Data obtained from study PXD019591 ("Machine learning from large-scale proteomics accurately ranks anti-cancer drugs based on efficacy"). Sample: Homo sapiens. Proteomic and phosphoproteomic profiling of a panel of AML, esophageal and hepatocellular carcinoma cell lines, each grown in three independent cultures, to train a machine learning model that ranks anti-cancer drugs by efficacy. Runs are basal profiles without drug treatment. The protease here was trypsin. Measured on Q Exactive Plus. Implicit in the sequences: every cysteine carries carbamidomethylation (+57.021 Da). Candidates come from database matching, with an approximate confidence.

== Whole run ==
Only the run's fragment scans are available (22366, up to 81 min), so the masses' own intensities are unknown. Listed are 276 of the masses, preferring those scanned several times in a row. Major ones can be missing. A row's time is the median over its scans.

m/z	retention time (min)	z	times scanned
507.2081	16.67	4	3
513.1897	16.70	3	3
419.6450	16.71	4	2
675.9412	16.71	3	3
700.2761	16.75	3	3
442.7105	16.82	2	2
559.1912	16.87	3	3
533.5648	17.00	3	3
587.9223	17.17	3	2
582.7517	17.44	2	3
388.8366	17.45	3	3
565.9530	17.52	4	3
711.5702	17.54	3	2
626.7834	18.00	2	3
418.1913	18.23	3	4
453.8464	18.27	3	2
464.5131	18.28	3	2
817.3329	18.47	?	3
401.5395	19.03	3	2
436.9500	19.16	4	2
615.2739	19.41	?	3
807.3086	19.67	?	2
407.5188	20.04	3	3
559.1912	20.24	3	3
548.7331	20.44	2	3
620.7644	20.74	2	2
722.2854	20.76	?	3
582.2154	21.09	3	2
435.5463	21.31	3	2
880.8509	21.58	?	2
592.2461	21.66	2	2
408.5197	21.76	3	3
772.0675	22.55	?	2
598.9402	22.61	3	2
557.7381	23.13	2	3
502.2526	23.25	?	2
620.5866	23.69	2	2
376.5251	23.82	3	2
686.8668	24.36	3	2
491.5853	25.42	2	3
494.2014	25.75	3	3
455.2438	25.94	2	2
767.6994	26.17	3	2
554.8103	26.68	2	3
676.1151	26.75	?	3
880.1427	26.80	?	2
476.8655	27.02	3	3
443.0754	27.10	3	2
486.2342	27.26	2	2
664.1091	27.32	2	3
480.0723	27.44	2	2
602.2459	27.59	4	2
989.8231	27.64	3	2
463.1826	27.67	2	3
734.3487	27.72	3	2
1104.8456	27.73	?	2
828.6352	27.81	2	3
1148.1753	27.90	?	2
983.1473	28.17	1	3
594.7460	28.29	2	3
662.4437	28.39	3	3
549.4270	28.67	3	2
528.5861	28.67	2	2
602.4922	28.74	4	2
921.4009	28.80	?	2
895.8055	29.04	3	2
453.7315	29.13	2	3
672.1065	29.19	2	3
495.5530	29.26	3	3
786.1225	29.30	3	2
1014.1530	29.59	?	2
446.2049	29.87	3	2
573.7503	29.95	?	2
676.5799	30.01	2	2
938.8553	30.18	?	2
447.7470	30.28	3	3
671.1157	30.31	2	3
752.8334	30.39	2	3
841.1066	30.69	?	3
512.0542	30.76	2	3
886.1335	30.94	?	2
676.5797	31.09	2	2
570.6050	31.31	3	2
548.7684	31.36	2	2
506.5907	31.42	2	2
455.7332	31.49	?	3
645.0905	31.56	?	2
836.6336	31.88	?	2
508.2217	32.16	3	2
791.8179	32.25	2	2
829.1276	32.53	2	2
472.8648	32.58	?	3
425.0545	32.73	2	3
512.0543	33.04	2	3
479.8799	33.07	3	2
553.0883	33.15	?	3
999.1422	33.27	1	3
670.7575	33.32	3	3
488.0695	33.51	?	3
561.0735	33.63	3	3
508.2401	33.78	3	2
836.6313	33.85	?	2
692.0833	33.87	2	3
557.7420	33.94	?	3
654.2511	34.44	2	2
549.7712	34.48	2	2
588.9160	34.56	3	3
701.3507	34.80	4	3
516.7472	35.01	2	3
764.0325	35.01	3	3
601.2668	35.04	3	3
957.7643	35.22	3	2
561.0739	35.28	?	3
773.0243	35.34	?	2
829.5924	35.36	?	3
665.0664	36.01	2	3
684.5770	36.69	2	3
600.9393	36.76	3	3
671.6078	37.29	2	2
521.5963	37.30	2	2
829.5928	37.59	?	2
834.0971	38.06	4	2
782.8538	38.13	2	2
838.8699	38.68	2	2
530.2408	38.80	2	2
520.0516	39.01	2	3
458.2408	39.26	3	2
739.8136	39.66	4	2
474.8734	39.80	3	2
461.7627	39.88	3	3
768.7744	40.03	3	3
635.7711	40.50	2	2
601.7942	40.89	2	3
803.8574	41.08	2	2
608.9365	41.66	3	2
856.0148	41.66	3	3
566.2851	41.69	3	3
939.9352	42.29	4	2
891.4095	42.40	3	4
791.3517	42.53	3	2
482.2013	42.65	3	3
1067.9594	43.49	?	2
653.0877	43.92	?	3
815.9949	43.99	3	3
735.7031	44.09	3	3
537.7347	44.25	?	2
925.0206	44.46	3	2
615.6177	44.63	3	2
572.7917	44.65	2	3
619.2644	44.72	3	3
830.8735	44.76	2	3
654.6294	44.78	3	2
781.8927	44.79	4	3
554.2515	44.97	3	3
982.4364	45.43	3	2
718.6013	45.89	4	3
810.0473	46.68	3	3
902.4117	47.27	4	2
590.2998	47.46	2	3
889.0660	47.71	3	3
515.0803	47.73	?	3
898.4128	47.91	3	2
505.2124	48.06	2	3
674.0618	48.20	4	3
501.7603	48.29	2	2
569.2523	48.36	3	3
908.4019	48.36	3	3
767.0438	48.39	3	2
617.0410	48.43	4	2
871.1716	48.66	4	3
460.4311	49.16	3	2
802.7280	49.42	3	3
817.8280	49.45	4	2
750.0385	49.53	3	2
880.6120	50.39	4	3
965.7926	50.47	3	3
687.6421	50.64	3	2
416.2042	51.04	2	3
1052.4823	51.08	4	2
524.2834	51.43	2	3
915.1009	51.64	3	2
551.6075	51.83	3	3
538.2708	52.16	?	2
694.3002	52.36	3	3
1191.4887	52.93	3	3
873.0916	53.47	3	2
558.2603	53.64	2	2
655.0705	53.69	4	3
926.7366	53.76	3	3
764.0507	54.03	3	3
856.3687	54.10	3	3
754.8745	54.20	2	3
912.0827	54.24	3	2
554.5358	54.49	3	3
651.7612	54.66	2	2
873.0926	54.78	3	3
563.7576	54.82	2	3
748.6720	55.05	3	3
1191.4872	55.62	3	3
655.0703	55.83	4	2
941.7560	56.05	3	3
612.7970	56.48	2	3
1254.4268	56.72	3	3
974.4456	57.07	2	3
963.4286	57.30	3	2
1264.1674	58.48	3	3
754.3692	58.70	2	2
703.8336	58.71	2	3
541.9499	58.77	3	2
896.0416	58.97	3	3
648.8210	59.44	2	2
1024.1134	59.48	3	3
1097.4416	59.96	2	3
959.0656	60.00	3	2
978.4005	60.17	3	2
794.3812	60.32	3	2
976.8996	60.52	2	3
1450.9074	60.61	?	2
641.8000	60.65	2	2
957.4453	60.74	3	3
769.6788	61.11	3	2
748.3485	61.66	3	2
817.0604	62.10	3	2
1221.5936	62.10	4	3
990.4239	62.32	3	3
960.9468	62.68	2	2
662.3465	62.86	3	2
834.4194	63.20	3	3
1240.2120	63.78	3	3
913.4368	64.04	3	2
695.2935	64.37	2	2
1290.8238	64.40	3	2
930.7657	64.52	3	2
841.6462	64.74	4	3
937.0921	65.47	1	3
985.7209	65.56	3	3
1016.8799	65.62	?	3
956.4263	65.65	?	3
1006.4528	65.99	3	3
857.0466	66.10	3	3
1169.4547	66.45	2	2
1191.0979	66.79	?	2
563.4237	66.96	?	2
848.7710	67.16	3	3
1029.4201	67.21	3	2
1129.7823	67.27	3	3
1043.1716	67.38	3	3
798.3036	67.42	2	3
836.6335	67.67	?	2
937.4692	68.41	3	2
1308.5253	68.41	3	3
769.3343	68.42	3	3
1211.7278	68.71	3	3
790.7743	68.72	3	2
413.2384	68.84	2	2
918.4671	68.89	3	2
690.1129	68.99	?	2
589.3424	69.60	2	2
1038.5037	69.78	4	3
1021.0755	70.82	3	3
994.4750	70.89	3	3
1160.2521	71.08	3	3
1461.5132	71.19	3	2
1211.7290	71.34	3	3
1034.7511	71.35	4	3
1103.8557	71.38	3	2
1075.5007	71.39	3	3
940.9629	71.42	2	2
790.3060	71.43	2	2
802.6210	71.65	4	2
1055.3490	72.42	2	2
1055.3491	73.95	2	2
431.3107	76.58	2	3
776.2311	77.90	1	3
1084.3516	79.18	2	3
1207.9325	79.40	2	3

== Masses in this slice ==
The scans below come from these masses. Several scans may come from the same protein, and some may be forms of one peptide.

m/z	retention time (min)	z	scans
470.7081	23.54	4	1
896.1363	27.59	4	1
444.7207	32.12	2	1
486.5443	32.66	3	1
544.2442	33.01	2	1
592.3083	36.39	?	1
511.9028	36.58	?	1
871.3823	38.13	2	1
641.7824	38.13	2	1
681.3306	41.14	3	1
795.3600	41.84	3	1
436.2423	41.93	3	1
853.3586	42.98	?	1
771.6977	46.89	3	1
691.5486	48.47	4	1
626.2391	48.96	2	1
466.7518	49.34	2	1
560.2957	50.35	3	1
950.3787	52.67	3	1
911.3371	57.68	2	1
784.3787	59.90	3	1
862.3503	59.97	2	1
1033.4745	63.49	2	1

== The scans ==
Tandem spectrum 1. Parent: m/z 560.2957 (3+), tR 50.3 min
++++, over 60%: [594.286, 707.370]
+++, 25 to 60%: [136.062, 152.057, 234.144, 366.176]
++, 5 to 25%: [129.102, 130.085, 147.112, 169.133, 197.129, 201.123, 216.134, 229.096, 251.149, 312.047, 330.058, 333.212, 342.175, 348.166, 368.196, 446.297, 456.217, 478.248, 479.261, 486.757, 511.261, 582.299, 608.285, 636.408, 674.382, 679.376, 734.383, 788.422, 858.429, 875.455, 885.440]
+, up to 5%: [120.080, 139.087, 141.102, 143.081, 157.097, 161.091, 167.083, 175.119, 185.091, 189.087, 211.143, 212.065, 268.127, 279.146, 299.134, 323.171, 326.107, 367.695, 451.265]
Best match: DIHLDLPSNNNLVSK - confident
Protein: Protein SON (SON, P18583)
Fragment assignments: y1 (147.11) | y2 (234.14) | y3 (333.21) | y4 (446.30) | y6 (674.38) | y7 (788.42) | y8 (875.46) | y9²⁺ (486.76) | b3 (366.18) | b4 (479.26) | b5 (594.29) | b6 (707.37) | y1-H2O (129.10) | y1-NH3 (130.09) | y2-H2O (216.13) | y8-NH3 (858.43) | y9-NH3²⁺ (478.25) | b3-H2O (348.17) | b11-H2O²⁺ (608.29) | a2 (201.12) | a4 (451.27) | a6 (679.38) | int. PS-CO (157.10) | int. PS-H2O (167.08) | int. PS (185.09) | int. LP (211.14) | int. IH (251.15) | int. PSN (299.13) | int. NNL (342.18) | int. NNNL (456.22)

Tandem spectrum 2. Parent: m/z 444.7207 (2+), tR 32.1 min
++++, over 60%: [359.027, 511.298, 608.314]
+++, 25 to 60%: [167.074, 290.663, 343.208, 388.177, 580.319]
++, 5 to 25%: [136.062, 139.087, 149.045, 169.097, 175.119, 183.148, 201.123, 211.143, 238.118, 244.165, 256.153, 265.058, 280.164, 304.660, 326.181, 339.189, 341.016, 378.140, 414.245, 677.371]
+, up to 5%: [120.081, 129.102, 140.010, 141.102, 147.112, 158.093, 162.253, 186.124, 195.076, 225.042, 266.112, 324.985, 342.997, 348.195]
Best match: LPS[Phospho]PAPAR - confident
Protein: MICAL-like protein 2 (MICALL2, Q8IY33)
Fragment assignments: y1 (175.12) | y3 (343.21) | y4 (414.25) | y5 (511.30) | y5²⁺ (256.15) | y7²⁺ (388.18) | b2 (211.14) | b3 (378.14) | y1-NH3 (158.09) | y3-NH3 (326.18) | y6-H3PO4 (580.32) | y6-H3PO4²⁺ (290.66) | y7-H3PO4 (677.37) | y7-H3PO4²⁺ (339.19) | b3-H3PO4 (280.16) | a2 (183.15) | int. PA-CO (141.10) | int. PA (169.10) | int. PS[Phospho] (265.06)

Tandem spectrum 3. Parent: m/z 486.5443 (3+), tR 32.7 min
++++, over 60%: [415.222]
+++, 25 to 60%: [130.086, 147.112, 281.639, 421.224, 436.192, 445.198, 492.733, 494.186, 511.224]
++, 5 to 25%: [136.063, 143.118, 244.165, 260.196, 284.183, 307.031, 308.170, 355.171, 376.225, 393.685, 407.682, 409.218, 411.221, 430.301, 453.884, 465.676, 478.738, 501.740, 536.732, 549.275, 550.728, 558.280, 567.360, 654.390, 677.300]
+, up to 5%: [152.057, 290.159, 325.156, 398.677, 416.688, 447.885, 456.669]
Best match: S[Phospho]RESS[Phospho]PSHGLLK - leaning; S[Phospho]RES[Phospho]SPSHGLLK - doubtful; SRES[Phospho]S[Phospho]PSHGLLK - doubtful
The fragments leave the site open.
Protein: Deubiquitinating protein VCPIP1 (VCPIP1, Q96JH7)
Fragment assignments for the leading candidate: y1 (147.11) | y2 (260.20) | y4 (430.30) | y5 (567.36) | y5²⁺ (284.18) | y6 (654.39) | y7²⁺ (376.23) | y1-NH3 (130.09) | b3-H3PO4 (355.17) | b8-H3PO4²⁺ (465.68) | b9-H3PO4²⁺ (494.19) | b10-H3PO4²⁺ (550.73) | p-H3PO4³⁺ (453.88) | int. HGL (308.17)

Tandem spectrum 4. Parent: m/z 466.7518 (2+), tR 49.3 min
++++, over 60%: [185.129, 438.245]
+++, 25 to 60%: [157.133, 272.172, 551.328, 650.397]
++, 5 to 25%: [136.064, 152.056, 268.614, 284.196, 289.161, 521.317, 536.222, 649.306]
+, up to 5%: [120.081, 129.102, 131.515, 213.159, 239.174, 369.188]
Best match: ALVLPS[Phospho]PR - confident
Protein: DNA ligase 1 (LIG1, P18858)
Fragment assignments: y2 (272.17) | y4 (536.22) | y4²⁺ (268.61) | y5 (649.31) | b2 (185.13) | b3 (284.20) | y4-H3PO4 (438.25) | y5-H3PO4 (551.33) | y6-H3PO4 (650.40) | a2 (157.13) | int. LV (213.16)

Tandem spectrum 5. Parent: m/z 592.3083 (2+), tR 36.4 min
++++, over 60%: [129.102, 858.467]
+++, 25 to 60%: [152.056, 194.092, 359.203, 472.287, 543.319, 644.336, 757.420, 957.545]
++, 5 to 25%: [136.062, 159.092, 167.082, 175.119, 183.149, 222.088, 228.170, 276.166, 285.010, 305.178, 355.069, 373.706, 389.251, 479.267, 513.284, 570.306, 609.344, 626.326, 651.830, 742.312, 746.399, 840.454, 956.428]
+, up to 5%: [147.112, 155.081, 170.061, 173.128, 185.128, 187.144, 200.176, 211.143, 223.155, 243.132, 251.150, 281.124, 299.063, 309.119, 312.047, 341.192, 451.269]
Best match: KVTLGDT[Phospho]LTR - confident
Protein: Apoptotic chromatin condensation inducer in the nucleus (ACIN1, Q9UKV3)
Fragment assignments: y1 (175.12) | y2 (276.17) | y3 (389.25) | y6 (742.31) | b2 (228.17) | y4-H3PO4 (472.29) | y6-H3PO4 (644.34) | y7-H3PO4 (757.42) | y8-H3PO4 (858.47) | y9-H3PO4²⁺ (479.27) | b2-NH3 (211.14) | a2 (200.18) | p-H3PO4²⁺ (543.32)

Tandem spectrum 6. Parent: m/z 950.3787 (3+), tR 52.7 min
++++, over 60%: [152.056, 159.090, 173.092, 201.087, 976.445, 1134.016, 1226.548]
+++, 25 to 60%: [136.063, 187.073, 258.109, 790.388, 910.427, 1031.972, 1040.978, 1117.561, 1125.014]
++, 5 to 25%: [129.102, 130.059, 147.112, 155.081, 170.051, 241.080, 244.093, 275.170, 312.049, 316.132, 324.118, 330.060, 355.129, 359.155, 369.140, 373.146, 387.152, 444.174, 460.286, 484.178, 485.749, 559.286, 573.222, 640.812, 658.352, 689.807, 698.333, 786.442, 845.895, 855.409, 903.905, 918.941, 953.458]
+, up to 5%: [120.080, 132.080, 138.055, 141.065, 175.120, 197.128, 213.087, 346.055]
Best match: AEGEWEDQEALDY[Phospho]FSDKES[Phospho]GKQK - tentative; AEGEWEDQEALDYFS[Phospho]DKES[Phospho]GKQK - tentative
The fragments leave the site open.
Protein: Bcl-2-associated transcription factor 1 (BCLAF1, Q9NYF8)
Fragment assignments for the leading candidate: y1 (147.11) | y2 (275.17) | y4 (460.29) | b2 (201.09) | b3 (258.11) | b4 (387.15) | b5 (573.22) | y1-H2O (129.10) | y6-H3PO4 (658.35) | y7-H3PO4 (786.44) | y11-H3PO4²⁺ (689.81) | y15-H3PO4²⁺ (903.91) | b4-H2O (369.14) | a2 (173.09) | a4 (359.16) | int. DQEA (444.17) | imm. F (120.08) | imm. W (159.09)

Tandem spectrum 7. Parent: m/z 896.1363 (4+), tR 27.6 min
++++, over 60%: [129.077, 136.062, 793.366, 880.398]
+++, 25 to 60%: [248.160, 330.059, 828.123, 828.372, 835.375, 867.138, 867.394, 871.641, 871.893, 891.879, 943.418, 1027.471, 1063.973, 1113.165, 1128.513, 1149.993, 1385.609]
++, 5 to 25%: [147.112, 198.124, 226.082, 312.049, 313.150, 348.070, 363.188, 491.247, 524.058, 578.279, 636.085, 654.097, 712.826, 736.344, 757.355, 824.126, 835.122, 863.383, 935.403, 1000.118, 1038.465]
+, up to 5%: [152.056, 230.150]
Best match: S[Phospho]SSKDSRPSQAAGDNQGDEAKEQTFSGGTSQDTK - doubtful; SS[Phospho]SKDSRPSQAAGDNQGDEAKEQTFSGGTSQDTK - doubtful; SSSKDSRPS[Phospho]QAAGDNQGDEAKEQTFSGGTSQDTK - doubtful; SSSKDS[Phospho]RPSQAAGDNQGDEAKEQTFSGGTSQDTK - doubtful
The fragments leave the site open.
Protein: Thyroid hormone receptor-associated protein 3 (THRAP3, Q9Y2W1), if the peptide is right
Fragment assignments for the leading candidate: y1 (147.11) | y2 (248.16) | y3 (363.19) | y4 (491.25) | y5 (578.28) | y7 (736.34) | y8 (793.37) | y9 (880.40) | y10 (1027.47) | y11 (1128.51) | y13 (1385.61) | y14²⁺ (757.36) | y18²⁺ (943.42) | y2-H2O (230.15) | y9-NH3 (863.38) | b17-H3PO4²⁺ (828.37) | p-H3PO4⁴⁺ (871.64) | p-NH3⁴⁺ (891.88) | int. PSQ (313.15) | p-H3PO4⁴⁺+i (871.89)

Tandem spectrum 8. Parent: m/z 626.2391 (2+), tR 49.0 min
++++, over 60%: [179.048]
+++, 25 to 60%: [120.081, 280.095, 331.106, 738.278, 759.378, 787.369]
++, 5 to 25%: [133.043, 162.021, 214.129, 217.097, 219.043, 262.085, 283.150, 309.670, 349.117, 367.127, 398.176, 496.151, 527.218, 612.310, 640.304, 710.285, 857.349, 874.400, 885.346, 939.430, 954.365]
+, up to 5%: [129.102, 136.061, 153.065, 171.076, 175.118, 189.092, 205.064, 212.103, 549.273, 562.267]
Best match: RGS[Phospho]DELFSTC - confident
Protein: Polypyrimidine tract-binding protein 1 (PTBP1, P26599)
Fragment assignments: y1 (179.05) | y2 (280.10) | y3 (367.13) | b2 (214.13) | b4 (496.15) | b6 (738.28) | b7 (885.35) | y2-H2O (262.09) | y3-H2O (349.12) | b3-H3PO4 (283.15) | b4-H3PO4 (398.18) | b5-H3PO4 (527.22) | b6-H3PO4 (640.30) | b7-H3PO4 (787.37) | b8-H3PO4 (874.40) | b8-H2O (954.37) | a6 (710.29) | a7 (857.35) | imm. F (120.08) | imm. C(cam) (133.04)

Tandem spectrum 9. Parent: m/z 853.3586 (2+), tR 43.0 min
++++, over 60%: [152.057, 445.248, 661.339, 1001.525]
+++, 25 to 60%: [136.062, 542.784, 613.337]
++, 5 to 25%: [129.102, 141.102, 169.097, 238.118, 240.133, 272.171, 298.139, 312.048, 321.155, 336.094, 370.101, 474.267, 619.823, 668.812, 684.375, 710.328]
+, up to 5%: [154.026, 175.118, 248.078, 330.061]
Best match: STT[Phospho]PGT[Phospho]PSTIETTPR - fairly confident; S[Phospho]TTPGT[Phospho]PSTIETTPR - doubtful
The fragments leave the site open.
Protein: Protein CBFA2T1 (RUNX1T1, Q06455)
Fragment assignments for the leading candidate: y1 (175.12) | y2 (272.17) | y4 (474.27) | y9 (1001.53) | y12²⁺ (668.81) | b3 (370.10) | y10-H3PO4²⁺ (542.78) | y12-H3PO4²⁺ (619.82) | y13-H3PO4²⁺ (710.33) | int. T[Phospho]PG (336.09)

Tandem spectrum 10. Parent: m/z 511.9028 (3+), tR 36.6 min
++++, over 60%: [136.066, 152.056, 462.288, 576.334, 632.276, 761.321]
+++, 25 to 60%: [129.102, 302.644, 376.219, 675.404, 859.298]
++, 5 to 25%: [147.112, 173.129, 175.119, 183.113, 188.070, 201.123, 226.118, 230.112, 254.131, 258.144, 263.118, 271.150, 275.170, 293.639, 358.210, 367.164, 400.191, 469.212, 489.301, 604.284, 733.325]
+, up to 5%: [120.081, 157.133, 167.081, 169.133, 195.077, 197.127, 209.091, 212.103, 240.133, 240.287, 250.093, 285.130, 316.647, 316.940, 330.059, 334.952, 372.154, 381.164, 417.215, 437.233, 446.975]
Best match: NRES[Phospho]YEVSLTQK - confident
Protein: OCIA domain-containing protein 1 (OCIAD1, Q9NX40)
Fragment assignments: y1 (147.11) | y2 (275.17) | y3 (376.22) | y4 (489.30) | y5 (576.33) | y6 (675.40) | y10²⁺ (632.28) | b2 (271.15) | b3 (400.19) | b6 (859.30) | y1-H2O (129.10) | y2-NH3 (258.14) | y3-H2O (358.21) | b4-H3PO4 (469.21) | b5-H3PO4²⁺ (316.65) | b6-H3PO4 (761.32) | b6-H3PO4²⁺ (381.16) | int. SL-CO (173.13) | int. SL-H2O (183.11) | int. SL (201.12) | int. TQ-H2O (212.10) | int. TQ (230.11)

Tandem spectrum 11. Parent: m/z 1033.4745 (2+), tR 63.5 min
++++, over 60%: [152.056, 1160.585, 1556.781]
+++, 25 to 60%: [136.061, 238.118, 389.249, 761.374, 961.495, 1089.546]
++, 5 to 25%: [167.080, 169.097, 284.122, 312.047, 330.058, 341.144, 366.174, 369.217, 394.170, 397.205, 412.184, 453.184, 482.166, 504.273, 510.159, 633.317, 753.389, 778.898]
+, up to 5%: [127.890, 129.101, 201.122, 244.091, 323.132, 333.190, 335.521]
Best match: SSS[Phospho]PAPADIAQTVQEDLRT - leaning; SS[Phospho]SPAPADIAQTVQEDLRT - doubtful; S[Phospho]SSPAPADIAQTVQEDLRT - doubtful
The fragments leave the site open.
Protein: Ras GTPase-activating protein-binding protein 1 (G3BP1, Q13283)
Fragment assignments for the leading candidate: y3 (389.25) | y4 (504.27) | y5 (633.32) | y6 (761.37) | y8 (961.50) | y9 (1089.55) | y10 (1160.59) | y14 (1556.78) | y14²⁺ (778.90) | b5 (510.16) | b3-H3PO4 (244.09) | b4-H3PO4 (341.14) | b5-H3PO4 (412.18) | a5 (482.17) | int. PA (169.10) | int. TV (201.12) | int. PAD (284.12) | int. PADI (397.21)

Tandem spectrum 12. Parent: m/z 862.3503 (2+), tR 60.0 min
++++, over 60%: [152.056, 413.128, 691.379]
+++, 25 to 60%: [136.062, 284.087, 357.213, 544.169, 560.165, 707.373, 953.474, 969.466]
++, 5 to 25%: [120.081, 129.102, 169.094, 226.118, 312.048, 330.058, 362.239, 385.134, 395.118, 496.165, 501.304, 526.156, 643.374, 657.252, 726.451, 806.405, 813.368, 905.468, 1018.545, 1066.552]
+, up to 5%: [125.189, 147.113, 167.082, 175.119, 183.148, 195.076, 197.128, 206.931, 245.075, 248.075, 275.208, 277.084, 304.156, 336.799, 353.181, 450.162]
Best match: [Acetyl]-S[Phospho]GDEM[Oxidation]IFDPTMSKK - confident
Protein: Eukaryotic translation initiation factor 2 subunit 2 (EIF2S2, P20042)
Fragment assignments: y1 (147.11) | y2 (275.21) | y3 (362.24) | y6 (691.38) | y7 (806.41) | y8 (953.47) | y9 (1066.55) | y1-H2O (129.10) | b3-H3PO4 (284.09) | b4-H3PO4 (413.13) | b5-H3PO4 (560.17) | p-H3PO4²⁺ (813.37) | imm. F (120.08)

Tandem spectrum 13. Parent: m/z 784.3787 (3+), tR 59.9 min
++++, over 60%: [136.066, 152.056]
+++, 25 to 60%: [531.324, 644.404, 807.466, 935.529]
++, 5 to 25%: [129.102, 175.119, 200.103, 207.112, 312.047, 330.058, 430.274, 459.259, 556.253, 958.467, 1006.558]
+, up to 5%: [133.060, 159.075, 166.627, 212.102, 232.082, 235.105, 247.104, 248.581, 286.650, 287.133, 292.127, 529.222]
Best match: YAGALRAS[Phospho]GEMASAQYITAALR - leaning; YAGALRASGEMAS[Phospho]AQYITAALR - doubtful
The fragments leave the site open.
Protein: Ubiquitin carboxyl-terminal hydrolase 14 (USP14, P54578)
Fragment assignments for the leading candidate: y1 (175.12) | y4 (430.27) | y5 (531.32) | y6 (644.40) | y7 (807.47) | y8 (935.53) | y9 (1006.56) | b2 (235.11) | b3 (292.13) | y8-H2O²⁺ (459.26) | b10-H3PO4 (958.47) | a2 (207.11) | int. AS (159.08) | int. AQ (200.10) | int. SAQ (287.13)

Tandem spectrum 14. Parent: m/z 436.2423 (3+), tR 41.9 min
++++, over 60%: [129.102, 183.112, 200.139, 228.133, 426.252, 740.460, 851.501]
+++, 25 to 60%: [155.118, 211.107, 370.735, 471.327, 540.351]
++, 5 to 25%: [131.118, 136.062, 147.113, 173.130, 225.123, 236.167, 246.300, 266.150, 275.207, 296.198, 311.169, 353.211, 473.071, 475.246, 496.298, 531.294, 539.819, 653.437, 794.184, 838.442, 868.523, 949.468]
Best match: LNIQSLS[Phospho]PVKK - confident
Protein: Periaxin (PRX, Q9BXM0)
Fragment assignments: y1 (147.11) | y2 (275.21) | y4 (471.33) | y4²⁺ (236.17) | y7 (838.44) | b2 (228.13) | y1-H2O (129.10) | y5-H3PO4 (540.35) | y6-H3PO4 (653.44) | y7-H3PO4 (740.46) | y7-H3PO4²⁺ (370.74) | y8-H3PO4 (868.52) | y8-NH3 (949.47) | y9-H2O²⁺ (531.29) | b2-NH3 (211.11) | a2 (200.14)

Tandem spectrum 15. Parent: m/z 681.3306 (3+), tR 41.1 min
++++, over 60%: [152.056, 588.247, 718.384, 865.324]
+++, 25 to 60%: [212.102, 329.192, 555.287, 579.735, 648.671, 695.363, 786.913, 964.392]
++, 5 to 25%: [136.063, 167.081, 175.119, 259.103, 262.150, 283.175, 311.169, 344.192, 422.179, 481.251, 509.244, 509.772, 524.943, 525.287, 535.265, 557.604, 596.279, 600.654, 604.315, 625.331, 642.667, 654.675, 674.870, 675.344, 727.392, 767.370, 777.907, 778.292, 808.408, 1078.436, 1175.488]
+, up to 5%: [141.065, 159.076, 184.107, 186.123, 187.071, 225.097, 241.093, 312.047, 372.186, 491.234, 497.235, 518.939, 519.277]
Best match: SGGGLHSVAEGVRLS[Phospho]PEPGR - confident
Protein: Box C/D snoRNA protein 1 (ZNHIT6, Q9NWK9)
Fragment assignments: y1 (175.12) | y3 (329.19) | y5 (555.29) | y14²⁺ (767.37) | b4 (259.10) | b5 (372.19) | b6 (509.24) | b7 (596.28) | b13²⁺ (604.32) | y12-H3PO4²⁺ (625.33) | y13-H3PO4²⁺ (674.87) | y14-H3PO4²⁺ (718.38) | y15-H3PO4²⁺ (786.91) | b4-H2O (241.09) | b6-H2O (491.23) | b15-H3PO4²⁺ (695.36) | b17-H3PO4²⁺ (808.41) | a5 (344.19) | a6 (481.25) | p-H3PO4³⁺ (648.67)

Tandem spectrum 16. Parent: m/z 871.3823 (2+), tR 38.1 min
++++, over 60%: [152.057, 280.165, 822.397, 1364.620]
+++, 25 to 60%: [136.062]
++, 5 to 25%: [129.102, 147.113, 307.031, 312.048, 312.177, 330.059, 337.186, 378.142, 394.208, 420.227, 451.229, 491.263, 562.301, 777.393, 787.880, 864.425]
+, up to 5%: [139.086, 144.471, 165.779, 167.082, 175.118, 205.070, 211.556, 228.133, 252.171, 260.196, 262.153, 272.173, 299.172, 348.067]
Best match: S[Phospho]PLGGGGGSGASSQAACLK - confident
Protein: Male-specific lethal 1 homolog (MSL1, Q68DK7)
Fragment assignments: y1 (147.11) | y2 (260.20) | y3 (420.23) | y4 (491.26) | y5 (562.30) | y7 (777.39) | y8 (864.43) | y16 (1364.62) | y18²⁺ (787.88) | b3 (378.14) | y1-H2O (129.10) | b2-H3PO4 (167.08) | b3-H3PO4 (280.17) | b4-H3PO4 (337.19) | b5-H3PO4 (394.21) | b6-H3PO4 (451.23) | p-H3PO4²⁺ (822.40) | int. LGG (228.13)

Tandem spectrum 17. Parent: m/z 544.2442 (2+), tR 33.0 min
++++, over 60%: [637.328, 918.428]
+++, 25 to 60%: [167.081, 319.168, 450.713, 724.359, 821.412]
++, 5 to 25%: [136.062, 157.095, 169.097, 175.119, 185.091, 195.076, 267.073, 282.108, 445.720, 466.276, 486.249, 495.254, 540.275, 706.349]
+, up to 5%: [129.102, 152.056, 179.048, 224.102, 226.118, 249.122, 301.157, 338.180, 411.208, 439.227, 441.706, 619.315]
Best match: VS[Phospho]PSPTTYR - confident
Protein: Breakpoint cluster region protein (BCR, P11274)
Fragment assignments: y1 (175.12) | y2 (338.18) | y3 (439.23) | y4 (540.28) | y5 (637.33) | y5²⁺ (319.17) | y6 (724.36) | y7 (821.41) | y7²⁺ (411.21) | b2 (267.07) | y5-H2O (619.32) | y6-H2O (706.35) | y8-H3PO4²⁺ (445.72) | b2-H3PO4 (169.10) | p-H3PO4²⁺ (495.25) | int. PS-CO (157.10) | int. PS-H2O (167.08) | int. PS (185.09)

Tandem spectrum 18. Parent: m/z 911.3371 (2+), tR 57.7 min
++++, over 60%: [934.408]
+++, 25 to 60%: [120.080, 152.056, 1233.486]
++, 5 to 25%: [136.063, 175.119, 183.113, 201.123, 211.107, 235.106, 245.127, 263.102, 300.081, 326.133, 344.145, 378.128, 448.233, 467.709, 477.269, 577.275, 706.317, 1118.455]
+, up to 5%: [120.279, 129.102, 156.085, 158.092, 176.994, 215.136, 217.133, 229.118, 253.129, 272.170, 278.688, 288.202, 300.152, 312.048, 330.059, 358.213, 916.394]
Best match: EVDFDS[Phospho]DPMEECLR - confident
Protein: RNA exonuclease 1 homolog (REXO1, Q8N1G1)
Fragment assignments: y1 (175.12) | y2 (288.20) | y3 (448.23) | y4 (577.28) | y5 (706.32) | y7 (934.41) | y7²⁺ (467.71) | b2 (229.12) | b3 (344.15) | y1-NH3 (158.09) | y7-H2O (916.39) | y9-H3PO4 (1118.46) | y10-H3PO4 (1233.49) | b2-H2O (211.11) | b3-H2O (326.13) | a2 (201.12) | int. DF-CO (235.11) | int. DF (263.10) | int. DFD (378.13) | imm. F (120.08)

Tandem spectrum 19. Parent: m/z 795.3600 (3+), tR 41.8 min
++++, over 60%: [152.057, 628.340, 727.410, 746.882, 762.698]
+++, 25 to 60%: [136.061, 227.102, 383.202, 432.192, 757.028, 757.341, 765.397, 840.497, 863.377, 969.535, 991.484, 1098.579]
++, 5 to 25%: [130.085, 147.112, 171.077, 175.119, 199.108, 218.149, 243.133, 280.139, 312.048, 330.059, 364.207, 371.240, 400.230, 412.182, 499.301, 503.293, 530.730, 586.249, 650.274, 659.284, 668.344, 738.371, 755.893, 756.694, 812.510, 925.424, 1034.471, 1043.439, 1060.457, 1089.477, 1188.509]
Best match: RTIQEVLEEQS[Phospho]EDEDREAK - confident
Protein: DNA ligase 1 (LIG1, P18858)
Fragment assignments: y1 (147.11) | y2 (218.15) | y4 (503.29) | b3 (371.24) | b4 (499.30) | b5 (628.34) | b6 (727.41) | b6²⁺ (364.21) | b7 (840.50) | b8 (969.54) | b9 (1098.58) | y1-NH3 (130.09) | y9-H3PO4 (1060.46) | y9-H3PO4²⁺ (530.73) | y10-H3PO4 (1188.51) | y11-H3PO4²⁺ (659.28) | p-H3PO4³⁺ (762.70)

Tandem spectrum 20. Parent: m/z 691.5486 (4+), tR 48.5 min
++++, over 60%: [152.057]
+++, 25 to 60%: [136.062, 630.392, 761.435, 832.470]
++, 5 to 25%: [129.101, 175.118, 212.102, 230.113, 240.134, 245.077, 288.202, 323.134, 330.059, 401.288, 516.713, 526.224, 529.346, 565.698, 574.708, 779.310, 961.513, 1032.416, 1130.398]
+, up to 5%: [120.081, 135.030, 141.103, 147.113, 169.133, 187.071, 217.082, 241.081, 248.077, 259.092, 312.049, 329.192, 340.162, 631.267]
Best match: EKDS[Phospho]PHMQDPNQADEEAMTQIIR - fairly confident
Protein: Nuclear transcription factor Y subunit alpha (NFYA, P23511)
Fragment assignments: y1 (175.12) | y2 (288.20) | y3 (401.29) | y4 (529.35) | y5 (630.39) | y6 (761.44) | y7 (832.47) | y8 (961.51) | b9²⁺ (574.71) | b2-H2O (240.13) | b9-H2O (1130.40) | b9-H2O²⁺ (565.70) | b11-H3PO4²⁺ (631.27) | int. AD (187.07) | int. PN (212.10) | int. DE-CO (217.08) | int. TQ (230.11) | int. EE-H2O (241.08) | int. DE (245.08) | int. EE (259.09) | int. PNQ (340.16) | int. PNQAD (526.22)

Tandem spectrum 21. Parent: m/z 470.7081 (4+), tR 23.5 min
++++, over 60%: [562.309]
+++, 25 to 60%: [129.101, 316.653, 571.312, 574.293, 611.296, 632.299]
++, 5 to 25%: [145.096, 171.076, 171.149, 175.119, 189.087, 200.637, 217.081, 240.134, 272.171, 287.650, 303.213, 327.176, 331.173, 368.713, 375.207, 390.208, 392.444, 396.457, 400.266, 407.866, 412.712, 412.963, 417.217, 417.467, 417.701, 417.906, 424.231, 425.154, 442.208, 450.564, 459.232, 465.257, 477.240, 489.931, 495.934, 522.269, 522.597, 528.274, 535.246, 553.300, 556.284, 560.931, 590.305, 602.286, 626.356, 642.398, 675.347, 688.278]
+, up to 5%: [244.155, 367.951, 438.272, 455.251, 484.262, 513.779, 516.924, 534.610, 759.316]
Best match: TDSEKPFRGS[Phospho]QS[Phospho]PKR - fairly confident
Protein: Thyroid hormone receptor-associated protein 3 (THRAP3, Q9Y2W1)
Fragment assignments: y1 (175.12) | y2 (303.21) | y3 (400.27) | y3²⁺ (200.64) | b2 (217.08) | y10-H3PO4²⁺ (611.30) | y11-H3PO4²⁺ (675.35) | a2 (189.09)

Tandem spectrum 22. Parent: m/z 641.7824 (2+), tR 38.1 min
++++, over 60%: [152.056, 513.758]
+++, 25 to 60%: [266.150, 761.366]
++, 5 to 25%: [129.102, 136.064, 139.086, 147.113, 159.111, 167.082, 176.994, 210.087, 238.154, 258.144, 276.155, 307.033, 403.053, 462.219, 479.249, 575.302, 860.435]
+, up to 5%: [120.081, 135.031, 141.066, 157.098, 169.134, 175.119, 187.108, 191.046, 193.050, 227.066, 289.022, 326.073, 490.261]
Best match: GTS[Phospho]PVGEIGEEK - fairly confident
Protein: Protein SON (SON, P18583)
Fragment assignments: y1 (147.11) | y2 (276.16) | y4 (462.22) | y5 (575.30) | y7 (761.37) | y8 (860.44) | y9²⁺ (479.25) | b3 (326.07) | y1-H2O (129.10) | y2-H2O (258.14) | y10-H3PO4²⁺ (513.76) | b2-H2O (141.07) | int. VG (157.10)

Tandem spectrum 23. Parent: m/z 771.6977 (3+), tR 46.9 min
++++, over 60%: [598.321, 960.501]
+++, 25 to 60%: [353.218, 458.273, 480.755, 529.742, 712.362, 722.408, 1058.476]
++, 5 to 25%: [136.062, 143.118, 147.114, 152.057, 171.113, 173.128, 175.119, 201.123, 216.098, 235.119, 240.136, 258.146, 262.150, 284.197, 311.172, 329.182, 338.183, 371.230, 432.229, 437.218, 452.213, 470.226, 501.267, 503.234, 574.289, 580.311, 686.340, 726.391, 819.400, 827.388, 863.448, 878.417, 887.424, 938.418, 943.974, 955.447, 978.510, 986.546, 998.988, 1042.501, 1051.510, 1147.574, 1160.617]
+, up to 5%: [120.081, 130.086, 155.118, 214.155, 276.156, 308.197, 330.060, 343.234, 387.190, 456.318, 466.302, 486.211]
Best match: LSQLEEHLS[Phospho]QLQDNPPQEK - confident
Protein: Nuclear mitotic apparatus protein 1 (NUMA1, Q14980)
Fragment assignments: y1 (147.11) | y2 (276.16) | y4 (501.27) | y5 (598.32) | y6 (712.36) | y7 (827.39) | y8 (955.45) | b2 (201.12) | b3 (329.18) | y1-NH3 (130.09) | y2-H2O (258.15) | y3-NH3 (387.19) | y5-H2O (580.31) | y8-NH3 (938.42) | y9-NH3 (1051.51) | y15-H3PO4²⁺ (887.42) | y16-H3PO4²⁺ (943.97) | b3-H2O (311.17) | b7-H2O (819.40) | b10-H3PO4 (1147.57) | b10-H3PO4²⁺ (574.29) | a2 (173.13) | int. PPQE (452.21)

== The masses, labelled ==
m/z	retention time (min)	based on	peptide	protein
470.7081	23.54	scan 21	TDSEKPFRGS[Phospho]QS[Phospho]PKR	THRAP3
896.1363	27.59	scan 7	S[Phospho]SSKDSRPSQAAGDNQGDEAKEQTFSGGTSQDTK (only a guess)	THRAP3, if the peptide is right
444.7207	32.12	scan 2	LPS[Phospho]PAPAR	MICALL2
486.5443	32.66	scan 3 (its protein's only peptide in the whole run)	S[Phospho]RESS[Phospho]PSHGLLK (site uncertain)	VCPIP1 (rests on one peptide)
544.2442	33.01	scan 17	VS[Phospho]PSPTTYR	BCR
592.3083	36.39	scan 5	KVTLGDT[Phospho]LTR	ACIN1
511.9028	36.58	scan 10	NRES[Phospho]YEVSLTQK	OCIAD1
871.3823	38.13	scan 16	S[Phospho]PLGGGGGSGASSQAACLK	MSL1
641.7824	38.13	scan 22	GTS[Phospho]PVGEIGEEK	SON
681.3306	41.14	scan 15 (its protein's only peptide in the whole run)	SGGGLHSVAEGVRLS[Phospho]PEPGR	ZNHIT6 (rests on one peptide)
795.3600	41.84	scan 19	RTIQEVLEEQS[Phospho]EDEDREAK	LIG1
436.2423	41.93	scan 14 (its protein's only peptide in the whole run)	LNIQSLS[Phospho]PVKK	PRX (rests on one peptide)
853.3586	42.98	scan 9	STT[Phospho]PGT[Phospho]PSTIETTPR (site uncertain)	RUNX1T1
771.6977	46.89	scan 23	LSQLEEHLS[Phospho]QLQDNPPQEK	NUMA1
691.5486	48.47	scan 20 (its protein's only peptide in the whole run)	EKDS[Phospho]PHMQDPNQADEEAMTQIIR	NFYA (rests on one peptide)
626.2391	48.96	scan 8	RGS[Phospho]DELFSTC	PTBP1
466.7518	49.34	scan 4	ALVLPS[Phospho]PR	LIG1
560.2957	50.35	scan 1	DIHLDLPSNNNLVSK	SON
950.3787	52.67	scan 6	AEGEWEDQEALDY[Phospho]FSDKES[Phospho]GKQK (site uncertain)	BCLAF1
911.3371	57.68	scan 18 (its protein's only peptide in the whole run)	EVDFDS[Phospho]DPMEECLR	REXO1 (rests on one peptide)
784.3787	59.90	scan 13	YAGALRAS[Phospho]GEMASAQYITAALR (site uncertain)	USP14
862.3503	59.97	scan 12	[Acetyl]-S[Phospho]GDEM[Oxidation]IFDPTMSKK	EIF2S2
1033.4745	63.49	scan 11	SSS[Phospho]PAPADIAQTVQEDLRT (site uncertain)	G3BP1

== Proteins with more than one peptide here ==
- Scans 1 and 22: 2 peptides of Protein SON (SON, P18583). These scans cover residues 1554-1565 and 1663-1677 of its 2426 residues.
- Scans 4 and 19: 2 peptides of DNA ligase 1 (LIG1, P18858). These scans cover residues 131-149 and 814-821 of its 919 residues.